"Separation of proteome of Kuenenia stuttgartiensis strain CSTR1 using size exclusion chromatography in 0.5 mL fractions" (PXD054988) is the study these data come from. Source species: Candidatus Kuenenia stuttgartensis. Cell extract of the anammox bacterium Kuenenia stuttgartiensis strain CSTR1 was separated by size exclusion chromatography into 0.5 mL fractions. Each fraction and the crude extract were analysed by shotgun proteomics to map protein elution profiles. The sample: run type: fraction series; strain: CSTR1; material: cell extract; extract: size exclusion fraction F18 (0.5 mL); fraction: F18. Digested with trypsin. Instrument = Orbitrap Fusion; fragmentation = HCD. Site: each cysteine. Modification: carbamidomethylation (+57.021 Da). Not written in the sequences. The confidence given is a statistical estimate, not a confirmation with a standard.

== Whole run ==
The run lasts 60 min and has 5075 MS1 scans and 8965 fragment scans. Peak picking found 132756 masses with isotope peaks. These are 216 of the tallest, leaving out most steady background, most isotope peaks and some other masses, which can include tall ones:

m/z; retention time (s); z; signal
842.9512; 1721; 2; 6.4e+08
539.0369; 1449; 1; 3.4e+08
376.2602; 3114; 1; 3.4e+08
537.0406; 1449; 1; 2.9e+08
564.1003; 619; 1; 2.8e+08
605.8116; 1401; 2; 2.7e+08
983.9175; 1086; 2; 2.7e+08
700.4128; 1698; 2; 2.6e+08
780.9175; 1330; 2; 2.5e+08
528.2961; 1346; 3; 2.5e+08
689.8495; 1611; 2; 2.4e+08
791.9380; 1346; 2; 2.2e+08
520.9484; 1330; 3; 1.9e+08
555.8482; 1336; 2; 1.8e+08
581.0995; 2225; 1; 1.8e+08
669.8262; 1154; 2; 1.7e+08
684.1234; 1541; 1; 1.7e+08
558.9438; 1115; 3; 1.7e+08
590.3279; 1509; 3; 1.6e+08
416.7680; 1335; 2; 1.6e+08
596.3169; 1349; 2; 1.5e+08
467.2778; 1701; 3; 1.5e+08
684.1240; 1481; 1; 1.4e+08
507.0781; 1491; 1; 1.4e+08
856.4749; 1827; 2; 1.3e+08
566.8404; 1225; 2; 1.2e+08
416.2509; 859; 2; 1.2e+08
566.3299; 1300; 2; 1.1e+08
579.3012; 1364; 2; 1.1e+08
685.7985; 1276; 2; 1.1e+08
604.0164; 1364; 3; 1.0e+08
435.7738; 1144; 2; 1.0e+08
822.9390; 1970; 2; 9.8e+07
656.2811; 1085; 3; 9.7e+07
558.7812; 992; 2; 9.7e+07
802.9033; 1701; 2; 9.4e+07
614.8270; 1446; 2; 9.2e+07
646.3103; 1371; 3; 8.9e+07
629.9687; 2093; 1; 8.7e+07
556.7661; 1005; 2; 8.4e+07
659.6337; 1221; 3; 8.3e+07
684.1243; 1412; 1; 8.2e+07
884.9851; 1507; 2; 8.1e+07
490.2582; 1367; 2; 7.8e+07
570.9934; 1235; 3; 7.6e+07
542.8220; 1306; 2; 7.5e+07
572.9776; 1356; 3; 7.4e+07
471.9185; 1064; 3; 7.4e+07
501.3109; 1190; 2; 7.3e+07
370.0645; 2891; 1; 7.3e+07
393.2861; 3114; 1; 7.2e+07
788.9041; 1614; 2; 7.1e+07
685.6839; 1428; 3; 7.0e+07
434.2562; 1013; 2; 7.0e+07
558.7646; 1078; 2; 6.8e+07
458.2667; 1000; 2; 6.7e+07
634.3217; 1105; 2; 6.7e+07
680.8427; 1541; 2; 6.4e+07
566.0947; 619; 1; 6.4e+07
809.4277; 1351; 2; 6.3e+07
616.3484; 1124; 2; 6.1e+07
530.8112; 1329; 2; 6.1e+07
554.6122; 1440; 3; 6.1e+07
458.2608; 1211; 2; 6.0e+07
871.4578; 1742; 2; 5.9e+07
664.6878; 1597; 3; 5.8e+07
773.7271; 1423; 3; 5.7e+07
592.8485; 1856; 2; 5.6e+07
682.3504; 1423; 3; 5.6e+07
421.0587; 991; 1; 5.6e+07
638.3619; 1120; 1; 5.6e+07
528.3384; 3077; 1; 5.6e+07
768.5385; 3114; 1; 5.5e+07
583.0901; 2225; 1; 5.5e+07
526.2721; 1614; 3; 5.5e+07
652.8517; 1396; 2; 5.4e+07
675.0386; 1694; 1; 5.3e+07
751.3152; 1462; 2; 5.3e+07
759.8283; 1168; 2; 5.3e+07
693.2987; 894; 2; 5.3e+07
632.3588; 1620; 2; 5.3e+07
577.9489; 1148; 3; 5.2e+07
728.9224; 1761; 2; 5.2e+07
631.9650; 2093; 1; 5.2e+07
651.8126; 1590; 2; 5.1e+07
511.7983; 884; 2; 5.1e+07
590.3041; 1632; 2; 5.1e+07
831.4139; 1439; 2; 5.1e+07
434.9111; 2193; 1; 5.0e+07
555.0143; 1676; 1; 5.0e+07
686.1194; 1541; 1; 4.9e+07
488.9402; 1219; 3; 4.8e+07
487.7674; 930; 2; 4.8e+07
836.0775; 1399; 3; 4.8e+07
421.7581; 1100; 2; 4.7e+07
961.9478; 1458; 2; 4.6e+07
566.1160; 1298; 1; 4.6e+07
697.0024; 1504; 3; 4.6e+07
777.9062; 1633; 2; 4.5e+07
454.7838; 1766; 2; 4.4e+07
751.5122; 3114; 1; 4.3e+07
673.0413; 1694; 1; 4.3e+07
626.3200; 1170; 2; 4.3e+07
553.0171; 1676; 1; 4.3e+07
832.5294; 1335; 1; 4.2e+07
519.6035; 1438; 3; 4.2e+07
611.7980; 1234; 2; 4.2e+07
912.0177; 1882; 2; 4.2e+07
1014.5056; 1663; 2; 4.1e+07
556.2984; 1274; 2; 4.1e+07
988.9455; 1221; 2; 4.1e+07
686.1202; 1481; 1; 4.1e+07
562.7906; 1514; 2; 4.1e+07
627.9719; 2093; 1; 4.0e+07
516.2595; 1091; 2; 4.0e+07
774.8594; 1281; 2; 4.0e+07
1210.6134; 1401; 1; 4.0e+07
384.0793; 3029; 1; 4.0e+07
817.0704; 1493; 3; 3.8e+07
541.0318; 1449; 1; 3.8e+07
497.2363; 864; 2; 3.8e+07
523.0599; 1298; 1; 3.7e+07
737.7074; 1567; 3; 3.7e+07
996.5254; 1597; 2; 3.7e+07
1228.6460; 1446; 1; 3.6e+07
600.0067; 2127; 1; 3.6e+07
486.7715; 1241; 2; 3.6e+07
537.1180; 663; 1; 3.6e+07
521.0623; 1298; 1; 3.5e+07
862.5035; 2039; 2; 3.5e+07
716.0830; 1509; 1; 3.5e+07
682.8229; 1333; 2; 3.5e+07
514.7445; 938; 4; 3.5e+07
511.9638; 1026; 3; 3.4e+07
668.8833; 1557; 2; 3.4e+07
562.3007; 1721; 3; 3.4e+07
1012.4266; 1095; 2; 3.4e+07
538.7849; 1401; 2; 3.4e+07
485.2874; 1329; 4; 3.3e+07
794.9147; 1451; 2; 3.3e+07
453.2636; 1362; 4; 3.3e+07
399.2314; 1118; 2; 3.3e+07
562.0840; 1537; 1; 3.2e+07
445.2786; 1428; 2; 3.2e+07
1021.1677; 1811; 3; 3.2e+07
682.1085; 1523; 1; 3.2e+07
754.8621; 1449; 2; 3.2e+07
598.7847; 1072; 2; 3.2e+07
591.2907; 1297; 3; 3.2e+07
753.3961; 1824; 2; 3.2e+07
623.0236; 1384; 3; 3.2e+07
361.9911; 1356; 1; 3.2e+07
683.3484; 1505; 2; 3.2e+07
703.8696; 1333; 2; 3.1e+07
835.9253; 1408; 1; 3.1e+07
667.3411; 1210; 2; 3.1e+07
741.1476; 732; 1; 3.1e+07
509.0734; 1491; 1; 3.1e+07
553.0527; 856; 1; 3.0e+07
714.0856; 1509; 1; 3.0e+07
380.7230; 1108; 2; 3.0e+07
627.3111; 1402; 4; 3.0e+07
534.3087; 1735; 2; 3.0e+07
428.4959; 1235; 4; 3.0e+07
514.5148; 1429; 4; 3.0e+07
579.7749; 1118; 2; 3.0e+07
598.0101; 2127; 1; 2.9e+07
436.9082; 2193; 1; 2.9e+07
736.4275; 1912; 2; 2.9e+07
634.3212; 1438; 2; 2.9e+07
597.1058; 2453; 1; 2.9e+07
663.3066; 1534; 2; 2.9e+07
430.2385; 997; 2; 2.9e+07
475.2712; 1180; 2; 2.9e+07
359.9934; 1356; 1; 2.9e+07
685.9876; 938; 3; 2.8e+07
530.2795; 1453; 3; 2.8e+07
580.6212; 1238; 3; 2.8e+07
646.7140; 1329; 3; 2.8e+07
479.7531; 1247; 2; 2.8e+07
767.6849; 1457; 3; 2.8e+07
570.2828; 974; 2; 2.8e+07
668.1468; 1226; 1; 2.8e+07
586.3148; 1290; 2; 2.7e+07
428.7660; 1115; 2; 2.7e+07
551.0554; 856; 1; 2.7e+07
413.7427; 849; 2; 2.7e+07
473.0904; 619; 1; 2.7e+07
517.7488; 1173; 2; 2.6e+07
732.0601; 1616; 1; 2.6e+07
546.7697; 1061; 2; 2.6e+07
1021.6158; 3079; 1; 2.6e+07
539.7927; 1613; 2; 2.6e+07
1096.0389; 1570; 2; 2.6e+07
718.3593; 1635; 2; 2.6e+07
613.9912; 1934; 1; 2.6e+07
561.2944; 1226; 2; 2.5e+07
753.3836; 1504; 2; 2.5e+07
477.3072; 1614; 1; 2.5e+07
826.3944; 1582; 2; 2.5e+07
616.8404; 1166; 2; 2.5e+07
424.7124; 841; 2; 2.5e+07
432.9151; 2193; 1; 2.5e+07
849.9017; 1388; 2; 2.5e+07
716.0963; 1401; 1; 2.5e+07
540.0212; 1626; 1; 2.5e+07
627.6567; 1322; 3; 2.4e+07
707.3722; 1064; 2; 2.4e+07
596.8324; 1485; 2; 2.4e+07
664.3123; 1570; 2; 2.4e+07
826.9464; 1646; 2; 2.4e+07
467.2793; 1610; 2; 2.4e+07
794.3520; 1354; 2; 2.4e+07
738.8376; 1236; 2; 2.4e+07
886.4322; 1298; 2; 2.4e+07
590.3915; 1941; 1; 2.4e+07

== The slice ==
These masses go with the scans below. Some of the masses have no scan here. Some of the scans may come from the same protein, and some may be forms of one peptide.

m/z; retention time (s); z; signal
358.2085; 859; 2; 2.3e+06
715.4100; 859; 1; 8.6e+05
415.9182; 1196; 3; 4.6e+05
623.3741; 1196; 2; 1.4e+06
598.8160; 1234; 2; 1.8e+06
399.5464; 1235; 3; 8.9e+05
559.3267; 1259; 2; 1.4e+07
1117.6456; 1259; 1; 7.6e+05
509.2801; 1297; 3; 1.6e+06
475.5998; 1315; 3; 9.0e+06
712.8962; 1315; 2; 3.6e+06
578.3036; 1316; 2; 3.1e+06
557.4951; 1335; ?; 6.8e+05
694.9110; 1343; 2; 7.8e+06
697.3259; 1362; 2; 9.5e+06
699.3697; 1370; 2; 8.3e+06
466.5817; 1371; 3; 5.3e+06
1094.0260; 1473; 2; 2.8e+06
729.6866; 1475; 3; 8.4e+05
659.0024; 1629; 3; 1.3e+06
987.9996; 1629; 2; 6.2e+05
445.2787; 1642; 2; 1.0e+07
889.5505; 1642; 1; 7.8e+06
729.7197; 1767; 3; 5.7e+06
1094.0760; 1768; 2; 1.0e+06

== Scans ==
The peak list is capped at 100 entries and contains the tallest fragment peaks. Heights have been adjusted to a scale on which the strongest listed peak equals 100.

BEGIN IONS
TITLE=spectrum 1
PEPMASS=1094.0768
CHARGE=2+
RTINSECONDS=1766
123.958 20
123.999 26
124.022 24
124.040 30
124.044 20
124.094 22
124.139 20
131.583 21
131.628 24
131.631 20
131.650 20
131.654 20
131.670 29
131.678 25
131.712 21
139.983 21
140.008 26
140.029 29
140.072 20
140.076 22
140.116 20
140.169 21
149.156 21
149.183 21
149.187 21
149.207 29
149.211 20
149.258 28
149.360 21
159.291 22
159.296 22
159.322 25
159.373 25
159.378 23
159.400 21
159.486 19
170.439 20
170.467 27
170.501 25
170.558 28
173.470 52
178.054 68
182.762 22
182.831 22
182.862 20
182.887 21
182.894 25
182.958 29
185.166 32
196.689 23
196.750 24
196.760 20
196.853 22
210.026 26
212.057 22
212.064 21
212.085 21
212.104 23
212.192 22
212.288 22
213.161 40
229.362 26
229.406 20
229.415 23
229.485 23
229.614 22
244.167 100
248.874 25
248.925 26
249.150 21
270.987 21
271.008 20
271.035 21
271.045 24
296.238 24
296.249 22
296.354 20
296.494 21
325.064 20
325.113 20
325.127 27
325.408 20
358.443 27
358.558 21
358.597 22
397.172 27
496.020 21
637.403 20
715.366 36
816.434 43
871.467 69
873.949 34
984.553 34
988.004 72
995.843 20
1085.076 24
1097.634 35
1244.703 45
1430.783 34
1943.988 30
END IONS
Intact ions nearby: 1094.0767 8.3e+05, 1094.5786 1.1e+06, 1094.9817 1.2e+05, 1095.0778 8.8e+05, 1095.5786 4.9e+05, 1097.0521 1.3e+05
Leading candidate: IVLDDNSWFLIRPSGTEPK, probability 99%
From: Putative phosphoglucomutase (pgm, A0A6G7GY81, Kuenenia stuttgartiensis)
Labelled peaks: y2 = 244.17, y7 = 715.37, y8 = 871.47, y9 = 984.55, y10 = 1097.63, y11 = 1244.70, y12 = 1430.78, y14(2+) = 816.43, y15(2+) = 873.95, y17(2+) = 988.00, b2 = 213.16, b17 = 1943.99, a2 = 185.17, precursor-18(2+) = 1085.08

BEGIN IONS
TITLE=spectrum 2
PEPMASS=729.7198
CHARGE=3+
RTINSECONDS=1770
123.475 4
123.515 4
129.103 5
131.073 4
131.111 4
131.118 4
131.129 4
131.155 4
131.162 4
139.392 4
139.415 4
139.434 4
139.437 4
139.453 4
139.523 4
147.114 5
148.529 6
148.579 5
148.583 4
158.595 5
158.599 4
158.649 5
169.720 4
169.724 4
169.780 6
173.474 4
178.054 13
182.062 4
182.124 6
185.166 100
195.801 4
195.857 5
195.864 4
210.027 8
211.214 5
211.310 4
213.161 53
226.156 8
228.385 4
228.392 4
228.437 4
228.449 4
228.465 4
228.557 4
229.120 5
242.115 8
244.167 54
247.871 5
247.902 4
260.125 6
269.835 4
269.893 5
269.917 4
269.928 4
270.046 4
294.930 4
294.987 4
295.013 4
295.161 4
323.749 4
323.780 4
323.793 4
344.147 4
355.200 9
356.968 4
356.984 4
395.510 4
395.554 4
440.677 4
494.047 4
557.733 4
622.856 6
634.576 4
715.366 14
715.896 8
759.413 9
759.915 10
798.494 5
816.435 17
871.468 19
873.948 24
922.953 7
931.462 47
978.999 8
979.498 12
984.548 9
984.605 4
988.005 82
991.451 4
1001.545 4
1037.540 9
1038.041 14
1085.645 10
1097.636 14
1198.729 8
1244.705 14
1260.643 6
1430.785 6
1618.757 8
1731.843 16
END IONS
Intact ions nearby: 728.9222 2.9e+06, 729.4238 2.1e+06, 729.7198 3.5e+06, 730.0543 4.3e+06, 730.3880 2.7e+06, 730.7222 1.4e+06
Same neutral mass as scan 1, at another charge and at about the same time. Shared peaks include scan 1's y8, y9, y10, y11, y12, y14(2+), y15(2+) and y17(2+).
Leading candidate: IVLDDNSWFLIRPSGTEPK, probability 99%
From: Putative phosphoglucomutase (pgm, A0A6G7GY81, Kuenenia stuttgartiensis)
Labelled peaks: y1 = 147.11, y2 = 244.17, y7 = 715.37, y8 = 871.47, y9 = 984.55, y10 = 1097.64, y11 = 1244.71, y11(2+) = 622.86, y12 = 1430.79, y12(2+) = 715.90, y13(2+) = 759.41, y14(2+) = 816.44, y15(2+) = 873.95, y16(2+) = 931.46, y17(2+) = 988.01, y18(2+) = 1037.54, b2 = 213.16, y1-18 = 129.10, y2-18 = 226.16, y3-18 = 355.20, y4-17(2+) = 229.12, y16-17(2+) = 922.95, y17-18(2+) = 979.00, y17-17(2+) = 979.50, a2 = 185.17, int(PSG) = 242.12, int(LDD) = 344.15, y13(2+) M+1 = 759.92, y18(2+) M+1 = 1038.04

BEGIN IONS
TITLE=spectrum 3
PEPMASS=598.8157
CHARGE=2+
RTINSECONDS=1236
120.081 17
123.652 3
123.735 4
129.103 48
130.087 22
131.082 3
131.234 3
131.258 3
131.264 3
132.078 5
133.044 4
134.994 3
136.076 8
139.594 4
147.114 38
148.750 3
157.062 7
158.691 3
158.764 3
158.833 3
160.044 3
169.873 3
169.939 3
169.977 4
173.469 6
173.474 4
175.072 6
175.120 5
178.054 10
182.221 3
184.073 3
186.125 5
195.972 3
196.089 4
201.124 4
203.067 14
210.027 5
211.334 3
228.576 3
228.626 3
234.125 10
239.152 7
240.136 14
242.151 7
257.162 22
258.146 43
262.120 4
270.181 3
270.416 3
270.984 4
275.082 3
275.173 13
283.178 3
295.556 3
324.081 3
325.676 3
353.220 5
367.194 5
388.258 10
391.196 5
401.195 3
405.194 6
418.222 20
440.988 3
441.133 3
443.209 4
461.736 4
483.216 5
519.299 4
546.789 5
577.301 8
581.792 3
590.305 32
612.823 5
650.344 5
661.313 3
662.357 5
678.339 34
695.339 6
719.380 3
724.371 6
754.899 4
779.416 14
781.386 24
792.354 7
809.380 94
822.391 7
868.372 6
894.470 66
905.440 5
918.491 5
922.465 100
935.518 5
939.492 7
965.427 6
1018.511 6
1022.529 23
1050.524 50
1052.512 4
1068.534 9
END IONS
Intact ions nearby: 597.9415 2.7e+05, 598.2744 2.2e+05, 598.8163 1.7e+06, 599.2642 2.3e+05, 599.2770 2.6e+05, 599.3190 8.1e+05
Leading candidate: NFRPYMLQK, probability 99%
From: Putative phosphoglucomutase (pgm, A0A6G7GY81, Kuenenia stuttgartiensis)
Labelled peaks: y1 = 147.11, y2 = 275.17, y3 = 388.26, y4 = 519.30, y6 = 779.42, y7 = 935.52, b2 = 262.12, b3 = 418.22, b5 = 678.34, b6 = 809.38, b6(2+) = 405.19, b7 = 922.47, b7(2+) = 461.74, b8 = 1050.52, y1-18 = 129.10, y1-17 = 130.09, y2-18 = 257.16, y2-17 = 258.15, y7-17 = 918.49, b3-17 = 401.20, b5-17 = 661.31, b6-17 = 792.35, b7-17 = 905.44, a2 = 234.13, a5 = 650.34, a6 = 781.39, a7 = 894.47, a8 = 1022.53, precursor-17(2+) = 590.31, int(LQ) = 242.15, immonium F = 120.08, immonium Y = 136.08

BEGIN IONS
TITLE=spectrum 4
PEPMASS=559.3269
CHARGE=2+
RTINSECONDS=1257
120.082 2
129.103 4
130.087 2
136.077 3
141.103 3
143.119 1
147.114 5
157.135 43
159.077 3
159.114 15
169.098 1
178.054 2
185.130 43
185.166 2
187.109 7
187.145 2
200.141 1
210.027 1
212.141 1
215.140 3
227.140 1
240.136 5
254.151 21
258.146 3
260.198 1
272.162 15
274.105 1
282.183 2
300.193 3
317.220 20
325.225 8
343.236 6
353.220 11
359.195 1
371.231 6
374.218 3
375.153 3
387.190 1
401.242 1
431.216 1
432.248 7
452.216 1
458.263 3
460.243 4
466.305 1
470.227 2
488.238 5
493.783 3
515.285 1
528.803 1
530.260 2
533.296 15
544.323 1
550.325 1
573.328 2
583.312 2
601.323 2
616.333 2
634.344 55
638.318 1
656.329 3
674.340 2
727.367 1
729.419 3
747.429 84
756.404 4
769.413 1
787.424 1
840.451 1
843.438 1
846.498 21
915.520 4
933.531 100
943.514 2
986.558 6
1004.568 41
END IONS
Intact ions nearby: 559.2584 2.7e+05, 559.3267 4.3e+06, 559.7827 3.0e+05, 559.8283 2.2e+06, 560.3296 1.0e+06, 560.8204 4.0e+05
Leading candidate: IASVITTDGIK, probability 99%
From: Putative phosphoglucomutase (pgm, A0A6G7GY81, Kuenenia stuttgartiensis)
Labelled peaks: y1 = 147.11, y2 = 260.20, y3 = 317.22, y4 = 432.25, y5 = 533.30, y6 = 634.34, y7 = 747.43, y7(2+) = 374.22, y8 = 846.50, y9 = 933.53, y10 = 1004.57, b2 = 185.13, b3 = 272.16, b4 = 371.23, y1-18 = 129.10, y1-17 = 130.09, y3-17 = 300.19, y5-18 = 515.29, y5-18(2+) = 258.15, y6-18 = 616.33, y7-18 = 729.42, y9-18 = 915.52, y9-18(2+) = 458.26, y10-18 = 986.56, y10-18(2+) = 493.78, b3-18 = 254.15, b4-18 = 353.22, b5-18 = 466.31, b9-18 = 840.45, a2 = 157.14, a4 = 343.24, precursor-18(2+) = 550.33, int(AS) = 159.08, int(SV-28) = 159.11, int(SV-18) = 169.10, int(SV) = 187.11, int(IT-28) = 187.15, int(IT) = 215.14, int(TDG) = 274.11, int(TTDG) = 375.15, int(TDGI) = 387.19, int(SVIT) = 401.24, int(ITTD) = 431.22

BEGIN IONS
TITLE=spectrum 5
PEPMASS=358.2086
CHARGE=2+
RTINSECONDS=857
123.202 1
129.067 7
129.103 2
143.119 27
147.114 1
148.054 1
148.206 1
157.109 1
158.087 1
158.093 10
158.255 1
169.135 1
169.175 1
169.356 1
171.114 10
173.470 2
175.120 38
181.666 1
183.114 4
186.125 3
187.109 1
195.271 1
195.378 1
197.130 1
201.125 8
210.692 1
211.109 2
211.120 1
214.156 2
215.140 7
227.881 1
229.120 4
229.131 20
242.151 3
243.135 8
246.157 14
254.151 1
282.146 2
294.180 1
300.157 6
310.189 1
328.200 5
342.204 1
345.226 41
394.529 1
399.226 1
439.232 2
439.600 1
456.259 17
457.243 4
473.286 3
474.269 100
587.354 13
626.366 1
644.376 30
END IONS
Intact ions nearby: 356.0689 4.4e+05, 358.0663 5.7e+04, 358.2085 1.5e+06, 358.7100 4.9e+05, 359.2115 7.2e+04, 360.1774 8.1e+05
Leading candidate: AGIEVAR, probability 99%
From: Putative phosphoglucomutase (pgm, A0A6G7GY81, Kuenenia stuttgartiensis)
Labelled peaks: y1 = 175.12, y2 = 246.16, y3 = 345.23, y4 = 474.27, y5 = 587.35, y5(2+) = 294.18, y6 = 644.38, b2 = 129.07, b3 = 242.15, y1-18 = 157.11, y1-17 = 158.09, y2-17 = 229.13, y3-17 = 328.20, y4-18 = 456.26, y4-17 = 457.24, y6-18 = 626.37, a3 = 214.16, int(GI-28) = 143.12, int(GI) = 171.11, int(EV-28) = 201.13, int(EV-18) = 211.11, int(IE-28) = 215.14, int(EV) = 229.12, int(IE) = 243.14, int(GIE-18) = 282.15, int(GIE) = 300.16, int(IEV) = 342.20, int(GIEV) = 399.23

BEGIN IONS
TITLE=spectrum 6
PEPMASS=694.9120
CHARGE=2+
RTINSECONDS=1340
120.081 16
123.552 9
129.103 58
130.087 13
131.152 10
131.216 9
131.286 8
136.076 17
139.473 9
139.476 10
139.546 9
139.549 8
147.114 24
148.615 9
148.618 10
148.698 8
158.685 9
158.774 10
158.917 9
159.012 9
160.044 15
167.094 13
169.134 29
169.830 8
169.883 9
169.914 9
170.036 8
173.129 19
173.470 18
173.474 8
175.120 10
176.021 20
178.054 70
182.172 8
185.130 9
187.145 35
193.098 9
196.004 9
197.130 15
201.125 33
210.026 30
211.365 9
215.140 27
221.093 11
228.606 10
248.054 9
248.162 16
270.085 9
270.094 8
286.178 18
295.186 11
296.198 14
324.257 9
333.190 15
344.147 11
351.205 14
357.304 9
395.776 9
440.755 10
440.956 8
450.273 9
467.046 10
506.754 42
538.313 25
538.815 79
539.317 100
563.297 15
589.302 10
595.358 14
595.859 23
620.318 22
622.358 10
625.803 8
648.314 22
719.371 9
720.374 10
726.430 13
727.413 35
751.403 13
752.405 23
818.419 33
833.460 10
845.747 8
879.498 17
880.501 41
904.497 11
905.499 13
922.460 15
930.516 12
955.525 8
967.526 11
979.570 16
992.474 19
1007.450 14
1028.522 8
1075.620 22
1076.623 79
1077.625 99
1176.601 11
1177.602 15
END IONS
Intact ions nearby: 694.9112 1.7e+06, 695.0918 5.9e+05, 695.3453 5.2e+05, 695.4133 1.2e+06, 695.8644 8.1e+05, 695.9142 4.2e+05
Leading candidate: LSIPVKETAVGFK, probability 99%
From: Putative phosphoglucomutase (pgm, A0A6G7GY81, Kuenenia stuttgartiensis)
Labelled peaks: y1 = 147.11, y3 = 351.21, y4 = 450.27, y6 = 622.36, y7 = 751.40, y8 = 879.50, y10 = 1075.62, y10(2+) = 538.31, b2 = 201.13, y1-18 = 129.10, y1-17 = 130.09, b3-18 = 296.20, b11-18(2+) = 539.32, a2 = 173.13, immonium F = 120.08

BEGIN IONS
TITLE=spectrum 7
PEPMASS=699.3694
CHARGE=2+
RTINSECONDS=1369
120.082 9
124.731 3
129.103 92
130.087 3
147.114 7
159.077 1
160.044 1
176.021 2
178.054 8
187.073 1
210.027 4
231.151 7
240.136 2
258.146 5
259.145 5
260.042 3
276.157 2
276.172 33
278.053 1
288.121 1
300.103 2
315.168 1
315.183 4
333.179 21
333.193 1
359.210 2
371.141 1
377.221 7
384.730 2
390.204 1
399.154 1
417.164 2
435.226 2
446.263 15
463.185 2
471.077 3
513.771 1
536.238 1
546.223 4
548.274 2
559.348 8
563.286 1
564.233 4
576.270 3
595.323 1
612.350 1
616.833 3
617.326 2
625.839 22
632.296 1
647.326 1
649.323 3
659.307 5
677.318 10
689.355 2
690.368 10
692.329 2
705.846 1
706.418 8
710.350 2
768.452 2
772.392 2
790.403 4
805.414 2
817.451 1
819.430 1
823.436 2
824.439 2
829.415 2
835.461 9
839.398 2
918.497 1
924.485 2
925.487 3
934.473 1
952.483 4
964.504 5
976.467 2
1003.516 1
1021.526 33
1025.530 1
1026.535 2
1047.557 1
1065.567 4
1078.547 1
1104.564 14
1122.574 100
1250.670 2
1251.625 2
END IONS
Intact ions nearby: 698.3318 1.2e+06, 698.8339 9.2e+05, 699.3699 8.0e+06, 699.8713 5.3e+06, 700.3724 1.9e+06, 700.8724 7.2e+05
Leading candidate: FKTGEEFLIGEK, probability 99%
From: Putative phosphoglucomutase (pgm, A0A6G7GY81, Kuenenia stuttgartiensis)
Labelled peaks: y1 = 147.11, y2 = 276.16, y3 = 333.18, y4 = 446.26, y5 = 559.35, y6 = 706.42, y7 = 835.46, y8 = 964.50, y9 = 1021.53, y11 = 1250.67, y11(2+) = 625.84, b2 = 276.17, b3 = 377.22, b5 = 563.29, b6 = 692.33, b7 = 839.40, b8 = 952.48, b9 = 1065.57, b11 = 1251.63, y1-18 = 129.10, y1-17 = 130.09, y2-18 = 258.15, y3-18 = 315.17, y7-18 = 817.45, y9-18 = 1003.52, y11-18(2+) = 616.83, y11-17(2+) = 617.33, b2-17 = 259.15, b3-18 = 359.21, b8-18 = 934.47, b9-18 = 1047.56, a8 = 924.49, precursor-18(2+) = 690.37, int(TG) = 159.08, int(GE) = 187.07, int(TGE) = 288.12, int(EFL) = 390.20, int(TGEE) = 417.16, int(GEEF) = 463.19, immonium F = 120.08, a8 M+1 = 925.49

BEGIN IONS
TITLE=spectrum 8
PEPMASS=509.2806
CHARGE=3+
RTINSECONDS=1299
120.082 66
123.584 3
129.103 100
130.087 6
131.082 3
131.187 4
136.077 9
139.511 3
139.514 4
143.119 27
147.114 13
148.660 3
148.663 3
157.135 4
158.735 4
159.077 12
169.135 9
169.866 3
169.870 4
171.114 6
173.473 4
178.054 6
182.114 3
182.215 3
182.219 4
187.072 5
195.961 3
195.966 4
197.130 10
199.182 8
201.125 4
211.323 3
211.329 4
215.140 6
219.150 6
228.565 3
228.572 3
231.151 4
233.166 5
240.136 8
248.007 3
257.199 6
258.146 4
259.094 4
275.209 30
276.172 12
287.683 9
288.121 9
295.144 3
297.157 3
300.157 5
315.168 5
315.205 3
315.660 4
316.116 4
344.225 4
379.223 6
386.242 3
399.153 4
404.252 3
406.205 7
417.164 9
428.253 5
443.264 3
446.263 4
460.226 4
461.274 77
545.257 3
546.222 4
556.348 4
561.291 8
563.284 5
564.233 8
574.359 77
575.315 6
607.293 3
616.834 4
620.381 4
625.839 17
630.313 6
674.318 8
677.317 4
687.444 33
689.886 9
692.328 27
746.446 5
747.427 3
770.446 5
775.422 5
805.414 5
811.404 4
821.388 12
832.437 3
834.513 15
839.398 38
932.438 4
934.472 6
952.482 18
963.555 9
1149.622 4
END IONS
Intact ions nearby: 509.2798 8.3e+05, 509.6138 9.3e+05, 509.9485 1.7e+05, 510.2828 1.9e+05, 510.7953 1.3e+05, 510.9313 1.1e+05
Relative to scan 7, the neutral mass is about 128.10 Da heavier. Recurring here: that scan's b2, b5, b6, b7, b8 and y1. Shifted by that mass: that scan's y2 to 404.25 (y3 here), y3 to 461.27 (y4 here), y4 to 574.36 (y5 here), y5 to 687.44 (y6 here), y6 to 834.51 (y7 here).
Leading candidate: FKTGEEFLIGEKK, probability 99%
From: Putative phosphoglucomutase (pgm, A0A6G7GY81, Kuenenia stuttgartiensis)
Labelled peaks: y1 = 147.11, y2 = 275.21, y3 = 404.25, y4 = 461.27, y5 = 574.36, y5(2+) = 287.68, y6 = 687.44, y6(2+) = 344.23, y7 = 834.51, y8 = 963.56, y10 = 1149.62, y10(2+) = 575.32, y11(2+) = 625.84, y12(2+) = 689.89, b2 = 276.17, b5 = 563.28, b6 = 692.33, b7 = 839.40, b8 = 952.48, y1-18 = 129.10, y1-17 = 130.09, y2-18 = 257.20, y3-18 = 386.24, y4-18 = 443.26, y5-18 = 556.35, y11-18(2+) = 616.83, b6-18 = 674.32, b7-18 = 821.39, b8-18 = 934.47, a7 = 811.40, int(TG-28) = 131.08, int(IG-28) = 143.12, int(TG) = 159.08, int(IG) = 171.11, int(GE) = 187.07, int(EK-18) = 240.14, int(EK) = 258.15, int(EE) = 259.09, int(TGE) = 288.12, int(GEK-18) = 297.16, int(IGE) = 300.16, int(GEK) = 315.17, int(GEE) = 316.12, int(TGEE) = 417.16, int(IGEK) = 428.25, immonium F = 120.08

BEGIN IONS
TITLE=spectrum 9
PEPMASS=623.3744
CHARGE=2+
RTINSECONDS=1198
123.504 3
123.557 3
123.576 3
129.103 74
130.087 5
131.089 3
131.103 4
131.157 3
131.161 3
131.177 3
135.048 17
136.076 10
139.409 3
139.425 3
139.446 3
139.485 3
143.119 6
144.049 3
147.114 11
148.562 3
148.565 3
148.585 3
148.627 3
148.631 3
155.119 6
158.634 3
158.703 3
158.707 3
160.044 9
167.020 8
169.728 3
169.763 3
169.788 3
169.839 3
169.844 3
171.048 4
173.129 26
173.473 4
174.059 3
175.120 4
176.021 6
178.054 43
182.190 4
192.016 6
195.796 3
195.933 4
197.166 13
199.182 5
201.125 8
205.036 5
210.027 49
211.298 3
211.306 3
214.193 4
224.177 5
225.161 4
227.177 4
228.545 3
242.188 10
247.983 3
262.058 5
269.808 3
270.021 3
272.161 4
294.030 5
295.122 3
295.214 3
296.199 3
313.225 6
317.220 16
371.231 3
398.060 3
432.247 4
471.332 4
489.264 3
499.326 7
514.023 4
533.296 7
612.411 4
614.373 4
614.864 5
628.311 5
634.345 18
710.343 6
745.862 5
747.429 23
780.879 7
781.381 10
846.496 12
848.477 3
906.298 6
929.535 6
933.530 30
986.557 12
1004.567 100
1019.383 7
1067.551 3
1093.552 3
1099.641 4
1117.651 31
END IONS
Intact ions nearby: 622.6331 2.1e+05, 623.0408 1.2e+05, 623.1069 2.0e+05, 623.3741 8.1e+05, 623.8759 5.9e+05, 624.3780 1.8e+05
Compared with scan 4, this peptide measures about 128.10 Da heavier. The peaks in common include scan 4's y3, y4, y5, y6, y7, y8, y9 and y10. Moved by the same mass: scan 4's b2 to 313.23 (b3 here), b4 to 499.33 (b5 here).
Leading candidate: KIASVITTDGIK, probability 99%
From: Putative phosphoglucomutase (pgm, A0A6G7GY81, Kuenenia stuttgartiensis)
Labelled peaks: y1 = 147.11, y3 = 317.22, y4 = 432.25, y5 = 533.30, y6 = 634.35, y7 = 747.43, y8 = 846.50, y9 = 933.53, y10 = 1004.57, y11 = 1117.65, b2 = 242.19, b3 = 313.23, b5 = 499.33, b6 = 612.41, b9 = 929.54, b10 = 986.56, b11 = 1099.64, y1-18 = 129.10, y1-17 = 130.09, b2-18 = 224.18, b2-17 = 225.16, b3-18 = 295.21, b3-17 = 296.20, a2 = 214.19, a5 = 471.33, precursor-18(2+) = 614.37, precursor-17(2+) = 614.86, int(IAS) = 272.16, int(IASV) = 371.23

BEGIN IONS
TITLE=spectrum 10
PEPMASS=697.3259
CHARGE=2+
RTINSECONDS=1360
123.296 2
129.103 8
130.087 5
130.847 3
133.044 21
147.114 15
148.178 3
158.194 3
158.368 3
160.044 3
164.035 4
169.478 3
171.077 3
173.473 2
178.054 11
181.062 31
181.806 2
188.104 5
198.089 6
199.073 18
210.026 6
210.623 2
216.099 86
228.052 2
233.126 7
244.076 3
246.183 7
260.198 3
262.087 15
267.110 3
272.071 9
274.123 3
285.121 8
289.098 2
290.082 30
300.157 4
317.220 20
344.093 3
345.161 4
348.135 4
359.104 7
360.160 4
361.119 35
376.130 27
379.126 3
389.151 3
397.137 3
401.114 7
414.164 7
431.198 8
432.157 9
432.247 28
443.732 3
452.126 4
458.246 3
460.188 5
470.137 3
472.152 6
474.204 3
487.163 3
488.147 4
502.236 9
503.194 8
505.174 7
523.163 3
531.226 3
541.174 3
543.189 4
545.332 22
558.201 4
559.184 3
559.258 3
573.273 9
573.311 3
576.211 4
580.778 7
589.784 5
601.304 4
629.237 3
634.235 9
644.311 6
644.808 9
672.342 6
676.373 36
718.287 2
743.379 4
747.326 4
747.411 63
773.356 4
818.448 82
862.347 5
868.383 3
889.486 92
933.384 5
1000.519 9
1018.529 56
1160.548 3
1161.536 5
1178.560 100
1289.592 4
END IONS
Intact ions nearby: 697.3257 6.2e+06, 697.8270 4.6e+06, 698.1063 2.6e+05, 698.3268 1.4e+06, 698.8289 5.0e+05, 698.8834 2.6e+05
Leading candidate: SQCEAAAMIDAVK, probability 99%
From: Putative phosphoglucomutase (pgm, A0A6G7GY81, Kuenenia stuttgartiensis)
Labelled peaks: y1 = 147.11, y2 = 246.18, y3 = 317.22, y4 = 432.25, y5 = 545.33, y6 = 676.37, y7 = 747.41, y8 = 818.45, y9 = 889.49, y10 = 1018.53, y11 = 1178.56, y11(2+) = 589.78, b2 = 216.10, b3 = 376.13, b4 = 505.17, b5 = 576.21, b7 = 718.29, y1-18 = 129.10, y1-17 = 130.09, y10-18 = 1000.52, y11-18 = 1160.55, y11-17 = 1161.54, y11-18(2+) = 580.78, y12-17 = 1289.59, y12-18(2+) = 644.81, b2-18 = 198.09, b2-17 = 199.07, b3-17 = 359.10, b4-18 = 487.16, b4-17 = 488.15, b5-18 = 558.20, b5-17 = 559.18, b6-18 = 629.24, a2 = 188.10, a3 = 348.14, int(CE-28) = 262.09, int(CE-18) = 272.07, int(AAM) = 274.12, int(QC) = 289.10, int(CE) = 290.08, int(IDA) = 300.16, int(AAAM) = 345.16, int(MID) = 360.16, int(CEA) = 361.12, int(AMID) = 431.20, int(CEAA) = 432.16, immonium C(cam) = 133.04

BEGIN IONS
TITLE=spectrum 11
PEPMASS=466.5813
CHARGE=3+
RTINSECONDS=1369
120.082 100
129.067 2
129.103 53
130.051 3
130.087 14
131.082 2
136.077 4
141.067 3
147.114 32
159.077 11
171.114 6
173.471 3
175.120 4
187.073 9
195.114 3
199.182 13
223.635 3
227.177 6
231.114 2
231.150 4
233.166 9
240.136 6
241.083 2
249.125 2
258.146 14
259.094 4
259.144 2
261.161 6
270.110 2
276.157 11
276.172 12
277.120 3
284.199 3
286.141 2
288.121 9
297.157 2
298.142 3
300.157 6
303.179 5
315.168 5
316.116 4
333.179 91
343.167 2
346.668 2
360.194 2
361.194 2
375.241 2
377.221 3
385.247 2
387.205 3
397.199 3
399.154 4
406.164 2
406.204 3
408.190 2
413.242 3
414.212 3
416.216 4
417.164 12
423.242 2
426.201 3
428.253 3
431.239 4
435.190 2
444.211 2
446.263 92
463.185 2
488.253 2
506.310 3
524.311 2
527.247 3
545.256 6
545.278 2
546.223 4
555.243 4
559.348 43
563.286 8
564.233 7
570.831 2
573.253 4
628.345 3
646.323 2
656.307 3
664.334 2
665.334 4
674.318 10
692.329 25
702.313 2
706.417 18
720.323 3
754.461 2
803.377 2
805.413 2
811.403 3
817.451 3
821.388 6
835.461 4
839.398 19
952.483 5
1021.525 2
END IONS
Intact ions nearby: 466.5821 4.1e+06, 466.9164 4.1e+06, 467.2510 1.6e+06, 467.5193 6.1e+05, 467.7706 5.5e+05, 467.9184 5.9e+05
The same neutral mass as scan 7, in a different charge state and at about the same time. Shared peaks include that scan's y1, y2, y3, y4, y5, y6, y7 and y9.
Leading candidate: FKTGEEFLIGEK, probability 99%
From: Putative phosphoglucomutase (pgm, A0A6G7GY81, Kuenenia stuttgartiensis)
Labelled peaks: y1 = 147.11, y2 = 276.16, y3 = 333.18, y4 = 446.26, y4(2+) = 223.64, y5 = 559.35, y6 = 706.42, y7 = 835.46, y9 = 1021.53, b2 = 276.17, b3 = 377.22, b5 = 563.29, b6 = 692.33, b6(2+) = 346.67, b7 = 839.40, b8 = 952.48, y1-18 = 129.10, y1-17 = 130.09, y2-18 = 258.15, y3-18 = 315.17, y4-18 = 428.25, y7-18 = 817.45, b2-17 = 259.14, b3-17 = 360.19, b5-18 = 545.28, b6-18 = 674.32, b7-18 = 821.39, a6 = 664.33, a7 = 811.40, int(TG-28) = 131.08, int(TG-18) = 141.07, int(TG) = 159.08, int(IG) = 171.11, int(GE) = 187.07, int(LI-28) = 199.18, int(LI) = 227.18, int(FL-28) = 233.17, int(EE-18) = 241.08, int(EF-28) = 249.13, int(EE) = 259.09, int(FL) = 261.16, int(TGE-18) = 270.11, int(EF) = 277.12, int(LIG) = 284.20, int(TGE) = 288.12, int(IGE) = 300.16, int(GEE) = 316.12, int(EEF) = 406.16, int(LIGE) = 413.24, int(KTGE) = 416.22, int(TGEE) = 417.16, int(GEEF) = 463.19, immonium F = 120.08

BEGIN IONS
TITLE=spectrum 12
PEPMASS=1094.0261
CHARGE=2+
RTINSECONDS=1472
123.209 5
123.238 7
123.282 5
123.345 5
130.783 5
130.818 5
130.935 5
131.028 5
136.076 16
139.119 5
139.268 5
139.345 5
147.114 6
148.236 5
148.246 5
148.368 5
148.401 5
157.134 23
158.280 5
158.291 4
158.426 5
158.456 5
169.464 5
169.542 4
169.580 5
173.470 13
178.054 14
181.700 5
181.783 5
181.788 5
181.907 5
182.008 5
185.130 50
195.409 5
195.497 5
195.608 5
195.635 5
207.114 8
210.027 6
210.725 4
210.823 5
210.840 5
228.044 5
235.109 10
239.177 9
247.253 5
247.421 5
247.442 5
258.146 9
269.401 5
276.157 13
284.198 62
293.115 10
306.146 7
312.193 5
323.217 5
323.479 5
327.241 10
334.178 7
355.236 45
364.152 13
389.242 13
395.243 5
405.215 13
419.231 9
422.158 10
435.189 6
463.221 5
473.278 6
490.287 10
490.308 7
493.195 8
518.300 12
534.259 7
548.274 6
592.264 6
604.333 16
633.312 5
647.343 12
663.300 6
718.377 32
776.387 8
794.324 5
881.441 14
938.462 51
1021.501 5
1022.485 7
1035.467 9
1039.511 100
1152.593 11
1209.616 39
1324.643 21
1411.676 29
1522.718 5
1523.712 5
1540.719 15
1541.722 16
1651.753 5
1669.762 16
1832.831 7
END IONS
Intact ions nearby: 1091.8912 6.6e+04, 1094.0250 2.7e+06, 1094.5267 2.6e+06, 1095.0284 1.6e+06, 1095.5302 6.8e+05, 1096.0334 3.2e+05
Leading candidate: AIVAYEESDGITGYNNTLEK, probability 99%
From: Putative phosphoglucomutase (pgm, A0A6G7GY81, Kuenenia stuttgartiensis)
Labelled peaks: y1 = 147.11, y2 = 276.16, y3 = 389.24, y4 = 490.29, y5 = 604.33, y6 = 718.38, y7 = 881.44, y8 = 938.46, y9 = 1039.51, y10 = 1152.59, y11 = 1209.62, y12 = 1324.64, y13 = 1411.68, y14 = 1540.72, y15 = 1669.76, y16 = 1832.83, b2 = 185.13, b3 = 284.20, b4 = 355.24, b5 = 518.30, b6 = 647.34, b7 = 776.39, b10 = 1035.47, y2-18 = 258.15, y9-18 = 1021.50, y9-17 = 1022.49, y14-18 = 1522.72, y15-18 = 1651.75, a2 = 157.13, a4 = 327.24, a5 = 490.31, int(AY-28) = 207.11, int(AY) = 235.11, int(YE) = 293.12, int(VAY) = 334.18, int(AYE) = 364.15, int(YEE) = 422.16, int(VAYE) = 463.22, int(AYEE) = 493.20, immonium Y = 136.08, y14-18 M+1 = 1523.71, y14 M+1 = 1541.72

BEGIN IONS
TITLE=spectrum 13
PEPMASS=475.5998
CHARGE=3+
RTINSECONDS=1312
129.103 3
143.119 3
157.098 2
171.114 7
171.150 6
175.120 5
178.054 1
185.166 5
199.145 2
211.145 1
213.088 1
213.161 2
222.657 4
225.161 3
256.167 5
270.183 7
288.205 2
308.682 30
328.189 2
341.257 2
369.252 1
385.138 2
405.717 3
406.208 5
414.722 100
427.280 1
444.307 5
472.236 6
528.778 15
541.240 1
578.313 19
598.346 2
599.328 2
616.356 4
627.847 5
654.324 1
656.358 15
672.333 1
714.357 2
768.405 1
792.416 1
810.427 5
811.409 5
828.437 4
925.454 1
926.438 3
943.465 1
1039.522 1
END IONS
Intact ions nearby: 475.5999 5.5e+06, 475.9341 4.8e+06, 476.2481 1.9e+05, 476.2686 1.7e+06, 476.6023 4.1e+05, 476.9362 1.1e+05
Leading candidate: LGVVIDPDGDRIR, probability 99%
From: Putative phosphoglucomutase (pgm, A0A6G7GY81, Kuenenia stuttgartiensis)
Labelled peaks: y1 = 175.12, y2 = 288.21, y3 = 444.31, y3(2+) = 222.66, y5 = 616.36, y5(2+) = 308.68, y7 = 828.44, y7(2+) = 414.72, y8 = 943.47, y8(2+) = 472.24, y9(2+) = 528.78, y10(2+) = 578.31, y11(2+) = 627.85, y12(2+) = 656.36, b2 = 171.11, b3 = 270.18, b4 = 369.25, y3-17 = 427.28, y5-18 = 598.35, y5-17 = 599.33, y6-17 = 714.36, y7-18 = 810.43, y7-17 = 811.41, y7-18(2+) = 405.72, y7-17(2+) = 406.21, y8-18 = 925.45, y8-17 = 926.44, y9-17 = 1039.52, a2 = 143.12, a4 = 341.26, int(GV-28) = 129.10, int(GV) = 157.10, int(VV-28) = 171.15, int(VI-28) = 185.17, int(VV) = 199.15, int(DP) = 213.09, int(VI) = 213.16, int(GVV) = 256.17, int(VID) = 328.19, int(DPDG) = 385.14, int(PDGDR) = 541.24, int(PDGDRI) = 654.32

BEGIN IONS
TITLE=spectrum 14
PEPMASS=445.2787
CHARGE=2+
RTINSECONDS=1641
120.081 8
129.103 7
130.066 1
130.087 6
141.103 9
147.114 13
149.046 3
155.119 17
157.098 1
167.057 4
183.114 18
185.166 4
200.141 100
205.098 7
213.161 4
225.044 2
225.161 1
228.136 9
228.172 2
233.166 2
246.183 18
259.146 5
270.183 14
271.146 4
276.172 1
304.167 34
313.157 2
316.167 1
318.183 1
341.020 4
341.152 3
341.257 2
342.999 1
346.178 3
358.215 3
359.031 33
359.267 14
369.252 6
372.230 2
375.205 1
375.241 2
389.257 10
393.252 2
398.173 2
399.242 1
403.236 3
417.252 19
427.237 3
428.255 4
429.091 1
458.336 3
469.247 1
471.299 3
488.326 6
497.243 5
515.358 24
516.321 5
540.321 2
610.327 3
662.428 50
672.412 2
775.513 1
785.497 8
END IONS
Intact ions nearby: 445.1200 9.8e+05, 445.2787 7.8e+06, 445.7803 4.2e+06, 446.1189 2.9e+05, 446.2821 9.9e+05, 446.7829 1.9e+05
Leading candidate: NIFGVLVK, probability 99%
From: Putative phosphoglucomutase (pgm, A0A6G7GY81, Kuenenia stuttgartiensis)
Labelled peaks: y1 = 147.11, y2 = 246.18, y3 = 359.27, y4 = 458.34, y5 = 515.36, y6 = 662.43, y7 = 775.51, b2 = 228.14, b3 = 375.21, y1-18 = 129.10, y1-17 = 130.09, y2-18 = 228.17, y3-18 = 341.26, a2 = 200.14, int(GV) = 157.10, int(VL-28) = 185.17, int(FG) = 205.10, int(VL) = 213.16, int(GVL) = 270.18, int(FGV) = 304.17, int(IFG) = 318.18, int(GVLV) = 369.25, int(IFGV) = 417.25, immonium F = 120.08

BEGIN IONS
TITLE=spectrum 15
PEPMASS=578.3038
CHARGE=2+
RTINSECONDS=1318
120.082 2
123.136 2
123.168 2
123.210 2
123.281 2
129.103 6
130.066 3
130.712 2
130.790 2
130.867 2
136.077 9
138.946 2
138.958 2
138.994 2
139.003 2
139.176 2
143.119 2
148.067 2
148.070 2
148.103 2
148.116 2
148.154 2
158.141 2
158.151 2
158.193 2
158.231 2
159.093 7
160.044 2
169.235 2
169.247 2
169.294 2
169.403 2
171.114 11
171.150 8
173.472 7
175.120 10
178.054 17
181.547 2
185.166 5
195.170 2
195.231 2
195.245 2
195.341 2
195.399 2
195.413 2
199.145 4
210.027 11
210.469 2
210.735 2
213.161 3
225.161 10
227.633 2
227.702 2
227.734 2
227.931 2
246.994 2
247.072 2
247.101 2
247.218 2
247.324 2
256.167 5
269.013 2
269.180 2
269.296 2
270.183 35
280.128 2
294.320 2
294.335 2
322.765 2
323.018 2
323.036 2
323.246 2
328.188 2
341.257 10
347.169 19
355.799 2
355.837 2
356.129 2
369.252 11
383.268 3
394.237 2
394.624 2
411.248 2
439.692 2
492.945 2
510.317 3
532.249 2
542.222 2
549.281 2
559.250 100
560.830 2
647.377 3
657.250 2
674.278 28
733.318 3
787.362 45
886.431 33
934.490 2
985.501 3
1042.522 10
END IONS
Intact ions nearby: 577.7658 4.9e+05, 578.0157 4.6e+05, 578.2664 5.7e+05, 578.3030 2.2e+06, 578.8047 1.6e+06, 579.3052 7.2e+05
Relative to scan 13, this peptide measures about 269.18 Da lighter. Shared peaks include that scan's b2, b3, b4 and y1. Moved by the same mass, divided by the ion's charge: that scan's y5 to 347.17 (y3 here), y7 to 559.25 (y5 here), y7(2+) to 280.13 (y5(2+) here), y8 to 674.28 (y6 here).
Leading candidate: LGVVIDPDGDR, probability 99%
From: Putative phosphoglucomutase (pgm, A0A6G7GY81, Kuenenia stuttgartiensis)
Labelled peaks: y1 = 175.12, y3 = 347.17, y5 = 559.25, y5(2+) = 280.13, y6 = 674.28, y7 = 787.36, y8 = 886.43, y9 = 985.50, y10 = 1042.52, b2 = 171.11, b3 = 270.18, b4 = 369.25, y5-17 = 542.22, y6-17 = 657.25, a2 = 143.12, a4 = 341.26, int(VV-28) = 171.15, int(VI-28) = 185.17, int(VV) = 199.15, int(VI) = 213.16, int(GVV) = 256.17, int(VID) = 328.19

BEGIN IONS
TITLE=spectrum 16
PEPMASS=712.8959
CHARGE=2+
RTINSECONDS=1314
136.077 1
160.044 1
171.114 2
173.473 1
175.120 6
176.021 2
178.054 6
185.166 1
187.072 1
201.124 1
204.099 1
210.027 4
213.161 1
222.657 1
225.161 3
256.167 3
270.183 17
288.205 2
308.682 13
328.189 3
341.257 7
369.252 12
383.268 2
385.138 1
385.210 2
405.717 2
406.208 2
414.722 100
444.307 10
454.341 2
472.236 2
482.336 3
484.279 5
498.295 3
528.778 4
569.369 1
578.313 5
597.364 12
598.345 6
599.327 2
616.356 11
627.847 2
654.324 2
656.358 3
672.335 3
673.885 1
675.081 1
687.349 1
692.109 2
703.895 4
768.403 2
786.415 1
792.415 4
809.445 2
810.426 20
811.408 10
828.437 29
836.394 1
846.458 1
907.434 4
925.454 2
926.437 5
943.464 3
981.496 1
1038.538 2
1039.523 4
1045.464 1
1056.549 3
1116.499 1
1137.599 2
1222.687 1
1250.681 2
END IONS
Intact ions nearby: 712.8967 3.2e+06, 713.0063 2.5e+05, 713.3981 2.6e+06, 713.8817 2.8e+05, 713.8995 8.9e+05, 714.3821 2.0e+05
The same neutral mass as scan 13, in a different charge state and at about the same time. Shared peaks include that scan's y7, y7(2+), y8, y8(2+), y9(2+), y10(2+), y11(2+) and y12(2+).
Leading candidate: LGVVIDPDGDRIR, probability 99%
From: Putative phosphoglucomutase (pgm, A0A6G7GY81, Kuenenia stuttgartiensis)
Labelled peaks: y1 = 175.12, y2 = 288.21, y3 = 444.31, y5 = 616.36, y7 = 828.44, y7(2+) = 414.72, y8 = 943.46, y8(2+) = 472.24, y9 = 1056.55, y9(2+) = 528.78, y10(2+) = 578.31, y11(2+) = 627.85, y12(2+) = 656.36, b2 = 171.11, b3 = 270.18, b4 = 369.25, b5 = 482.34, b6 = 597.36, b8 = 809.45, b10 = 981.50, b11 = 1137.60, b12 = 1250.68, y5-18 = 598.35, y5-17 = 599.33, y7-18 = 810.43, y7-17 = 811.41, y7-18(2+) = 405.72, y7-17(2+) = 406.21, y8-18 = 925.45, y8-17 = 926.44, y9-18 = 1038.54, y9-17 = 1039.52, a4 = 341.26, a5 = 454.34, a6 = 569.37, a12 = 1222.69, precursor-18(2+) = 703.90, int(VI-28) = 185.17, int(VI) = 213.16, int(GVV) = 256.17, int(VID) = 328.19, int(DPDG) = 385.14, int(PDGDRI) = 654.32

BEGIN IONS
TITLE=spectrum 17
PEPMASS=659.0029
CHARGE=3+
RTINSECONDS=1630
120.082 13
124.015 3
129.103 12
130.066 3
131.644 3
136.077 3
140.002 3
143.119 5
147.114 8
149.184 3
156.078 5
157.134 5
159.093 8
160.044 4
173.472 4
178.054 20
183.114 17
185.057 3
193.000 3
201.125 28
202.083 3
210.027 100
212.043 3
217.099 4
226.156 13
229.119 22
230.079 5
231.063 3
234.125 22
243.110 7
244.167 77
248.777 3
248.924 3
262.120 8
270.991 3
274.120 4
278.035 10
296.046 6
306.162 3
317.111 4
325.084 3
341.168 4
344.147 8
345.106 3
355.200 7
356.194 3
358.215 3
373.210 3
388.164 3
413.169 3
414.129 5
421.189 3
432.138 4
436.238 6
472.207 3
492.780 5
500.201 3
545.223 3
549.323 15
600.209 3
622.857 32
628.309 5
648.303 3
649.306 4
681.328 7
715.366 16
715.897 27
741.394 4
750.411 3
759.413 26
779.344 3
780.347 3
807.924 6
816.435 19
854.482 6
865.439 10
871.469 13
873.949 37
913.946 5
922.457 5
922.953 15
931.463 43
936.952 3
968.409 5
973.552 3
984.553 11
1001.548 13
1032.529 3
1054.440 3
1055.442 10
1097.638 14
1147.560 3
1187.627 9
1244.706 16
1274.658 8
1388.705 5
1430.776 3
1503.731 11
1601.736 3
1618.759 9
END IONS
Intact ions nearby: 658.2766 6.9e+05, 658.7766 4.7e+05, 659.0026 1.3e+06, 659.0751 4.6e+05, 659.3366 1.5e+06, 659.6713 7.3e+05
Compared with scan 2, this peptide measures about 212.15 Da lighter. The peaks in common include scan 2's y11, y11(2+), y12, y12(2+), y13(2+), y14(2+), y15(2+) and y16(2+).
Leading candidate: LDDNSWFLIRPSGTEPK, probability 99%
From: Putative phosphoglucomutase (pgm, A0A6G7GY81, Kuenenia stuttgartiensis)
Labelled peaks: y1 = 147.11, y2 = 244.17, y3 = 373.21, y7 = 715.37, y8 = 871.47, y8(2+) = 436.24, y9 = 984.55, y9(2+) = 492.78, y10 = 1097.64, y10(2+) = 549.32, y11 = 1244.71, y11(2+) = 622.86, y12 = 1430.78, y12(2+) = 715.90, y13(2+) = 759.41, y14(2+) = 816.44, y15(2+) = 873.95, y16(2+) = 931.46, b2 = 229.12, b3 = 344.15, b5 = 545.22, y1-18 = 129.10, y2-18 = 226.16, y3-18 = 355.20, y13-18(2+) = 750.41, y14-17(2+) = 807.92, y15-17(2+) = 865.44, y16-18(2+) = 922.46, y16-17(2+) = 922.95, a2 = 201.13, int(NS) = 202.08, int(DN) = 230.08, int(DD) = 231.06, int(SW) = 274.12, int(DNS) = 317.11, int(DDN) = 345.11, int(NSW) = 388.16, int(SWF) = 421.19, int(DDNS) = 432.14, int(PSGTE) = 472.21, immonium F = 120.08, immonium W = 159.09

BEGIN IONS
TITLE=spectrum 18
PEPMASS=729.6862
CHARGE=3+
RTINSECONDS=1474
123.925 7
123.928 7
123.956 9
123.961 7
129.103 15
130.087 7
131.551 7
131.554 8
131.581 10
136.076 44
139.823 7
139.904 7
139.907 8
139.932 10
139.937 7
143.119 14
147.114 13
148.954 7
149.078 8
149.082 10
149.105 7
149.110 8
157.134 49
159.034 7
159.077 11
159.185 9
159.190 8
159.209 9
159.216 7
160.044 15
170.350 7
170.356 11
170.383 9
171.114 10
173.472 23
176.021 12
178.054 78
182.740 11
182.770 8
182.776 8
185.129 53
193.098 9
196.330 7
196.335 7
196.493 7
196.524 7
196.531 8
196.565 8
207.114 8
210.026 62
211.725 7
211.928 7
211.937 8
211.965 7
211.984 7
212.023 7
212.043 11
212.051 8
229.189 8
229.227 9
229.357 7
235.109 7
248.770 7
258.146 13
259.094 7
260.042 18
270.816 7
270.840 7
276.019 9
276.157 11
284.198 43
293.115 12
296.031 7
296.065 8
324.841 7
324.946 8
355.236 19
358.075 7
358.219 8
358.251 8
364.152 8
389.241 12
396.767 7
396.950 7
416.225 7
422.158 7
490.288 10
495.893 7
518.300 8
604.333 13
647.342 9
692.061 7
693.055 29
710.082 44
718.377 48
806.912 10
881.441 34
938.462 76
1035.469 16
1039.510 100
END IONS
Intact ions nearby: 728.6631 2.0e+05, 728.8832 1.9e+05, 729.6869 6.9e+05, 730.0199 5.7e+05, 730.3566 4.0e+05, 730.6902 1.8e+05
The same neutral mass as scan 12, at another charge and at about the same time. Recurring here: that scan's y2, y3, y4, y5, y6, y7, y8 and y9.
Leading candidate: AIVAYEESDGITGYNNTLEK, probability 99%
From: Putative phosphoglucomutase (pgm, A0A6G7GY81, Kuenenia stuttgartiensis)
Labelled peaks: y1 = 147.11, y2 = 276.16, y3 = 389.24, y4 = 490.29, y5 = 604.33, y6 = 718.38, y7 = 881.44, y8 = 938.46, y9 = 1039.51, b2 = 185.13, b3 = 284.20, b4 = 355.24, b5 = 518.30, b6 = 647.34, b10 = 1035.47, y1-18 = 129.10, y1-17 = 130.09, y2-18 = 258.15, a2 = 157.13, int(AYE) = 364.15, int(YEE) = 422.16, immonium Y = 136.08

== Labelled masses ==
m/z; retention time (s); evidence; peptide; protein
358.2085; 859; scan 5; AGIEVAR; pgm
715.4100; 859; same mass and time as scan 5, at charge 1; AGIEVAR; pgm
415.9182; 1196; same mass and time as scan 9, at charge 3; KIASVITTDGIK; pgm
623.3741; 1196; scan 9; KIASVITTDGIK; pgm
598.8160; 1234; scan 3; NFRPYMLQK; pgm
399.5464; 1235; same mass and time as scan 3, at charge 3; NFRPYMLQK; pgm
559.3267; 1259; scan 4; IASVITTDGIK; pgm
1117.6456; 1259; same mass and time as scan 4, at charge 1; IASVITTDGIK; pgm
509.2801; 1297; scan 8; FKTGEEFLIGEKK; pgm
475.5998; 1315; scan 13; LGVVIDPDGDRIR; pgm
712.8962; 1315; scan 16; LGVVIDPDGDRIR; pgm
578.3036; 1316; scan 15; LGVVIDPDGDR; pgm
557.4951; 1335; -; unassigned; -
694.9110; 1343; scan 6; LSIPVKETAVGFK; pgm
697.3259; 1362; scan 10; SQCEAAAMIDAVK; pgm
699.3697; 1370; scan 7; FKTGEEFLIGEK; pgm
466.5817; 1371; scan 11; FKTGEEFLIGEK; pgm
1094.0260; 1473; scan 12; AIVAYEESDGITGYNNTLEK; pgm
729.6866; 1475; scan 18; AIVAYEESDGITGYNNTLEK; pgm
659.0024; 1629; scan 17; LDDNSWFLIRPSGTEPK; pgm
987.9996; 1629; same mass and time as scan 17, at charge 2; LDDNSWFLIRPSGTEPK; pgm
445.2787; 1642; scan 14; NIFGVLVK; pgm
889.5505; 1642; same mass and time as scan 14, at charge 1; NIFGVLVK; pgm
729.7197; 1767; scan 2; IVLDDNSWFLIRPSGTEPK; pgm
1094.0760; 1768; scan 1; IVLDDNSWFLIRPSGTEPK; pgm

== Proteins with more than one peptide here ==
- Scans 1, 2, 3, 4, 5, 6, 7, 8, 9, 10, 11, 12, 13, 14, 15, 16, 17 and 18: 14 peptides of Putative phosphoglucomutase (pgm, A0A6G7GY81, Kuenenia stuttgartiensis). These scans cover residues 302-314, 340-347, 362-383, 388-407, 446-452, 470-482, 484-514 and 523-535 of its 543 residues.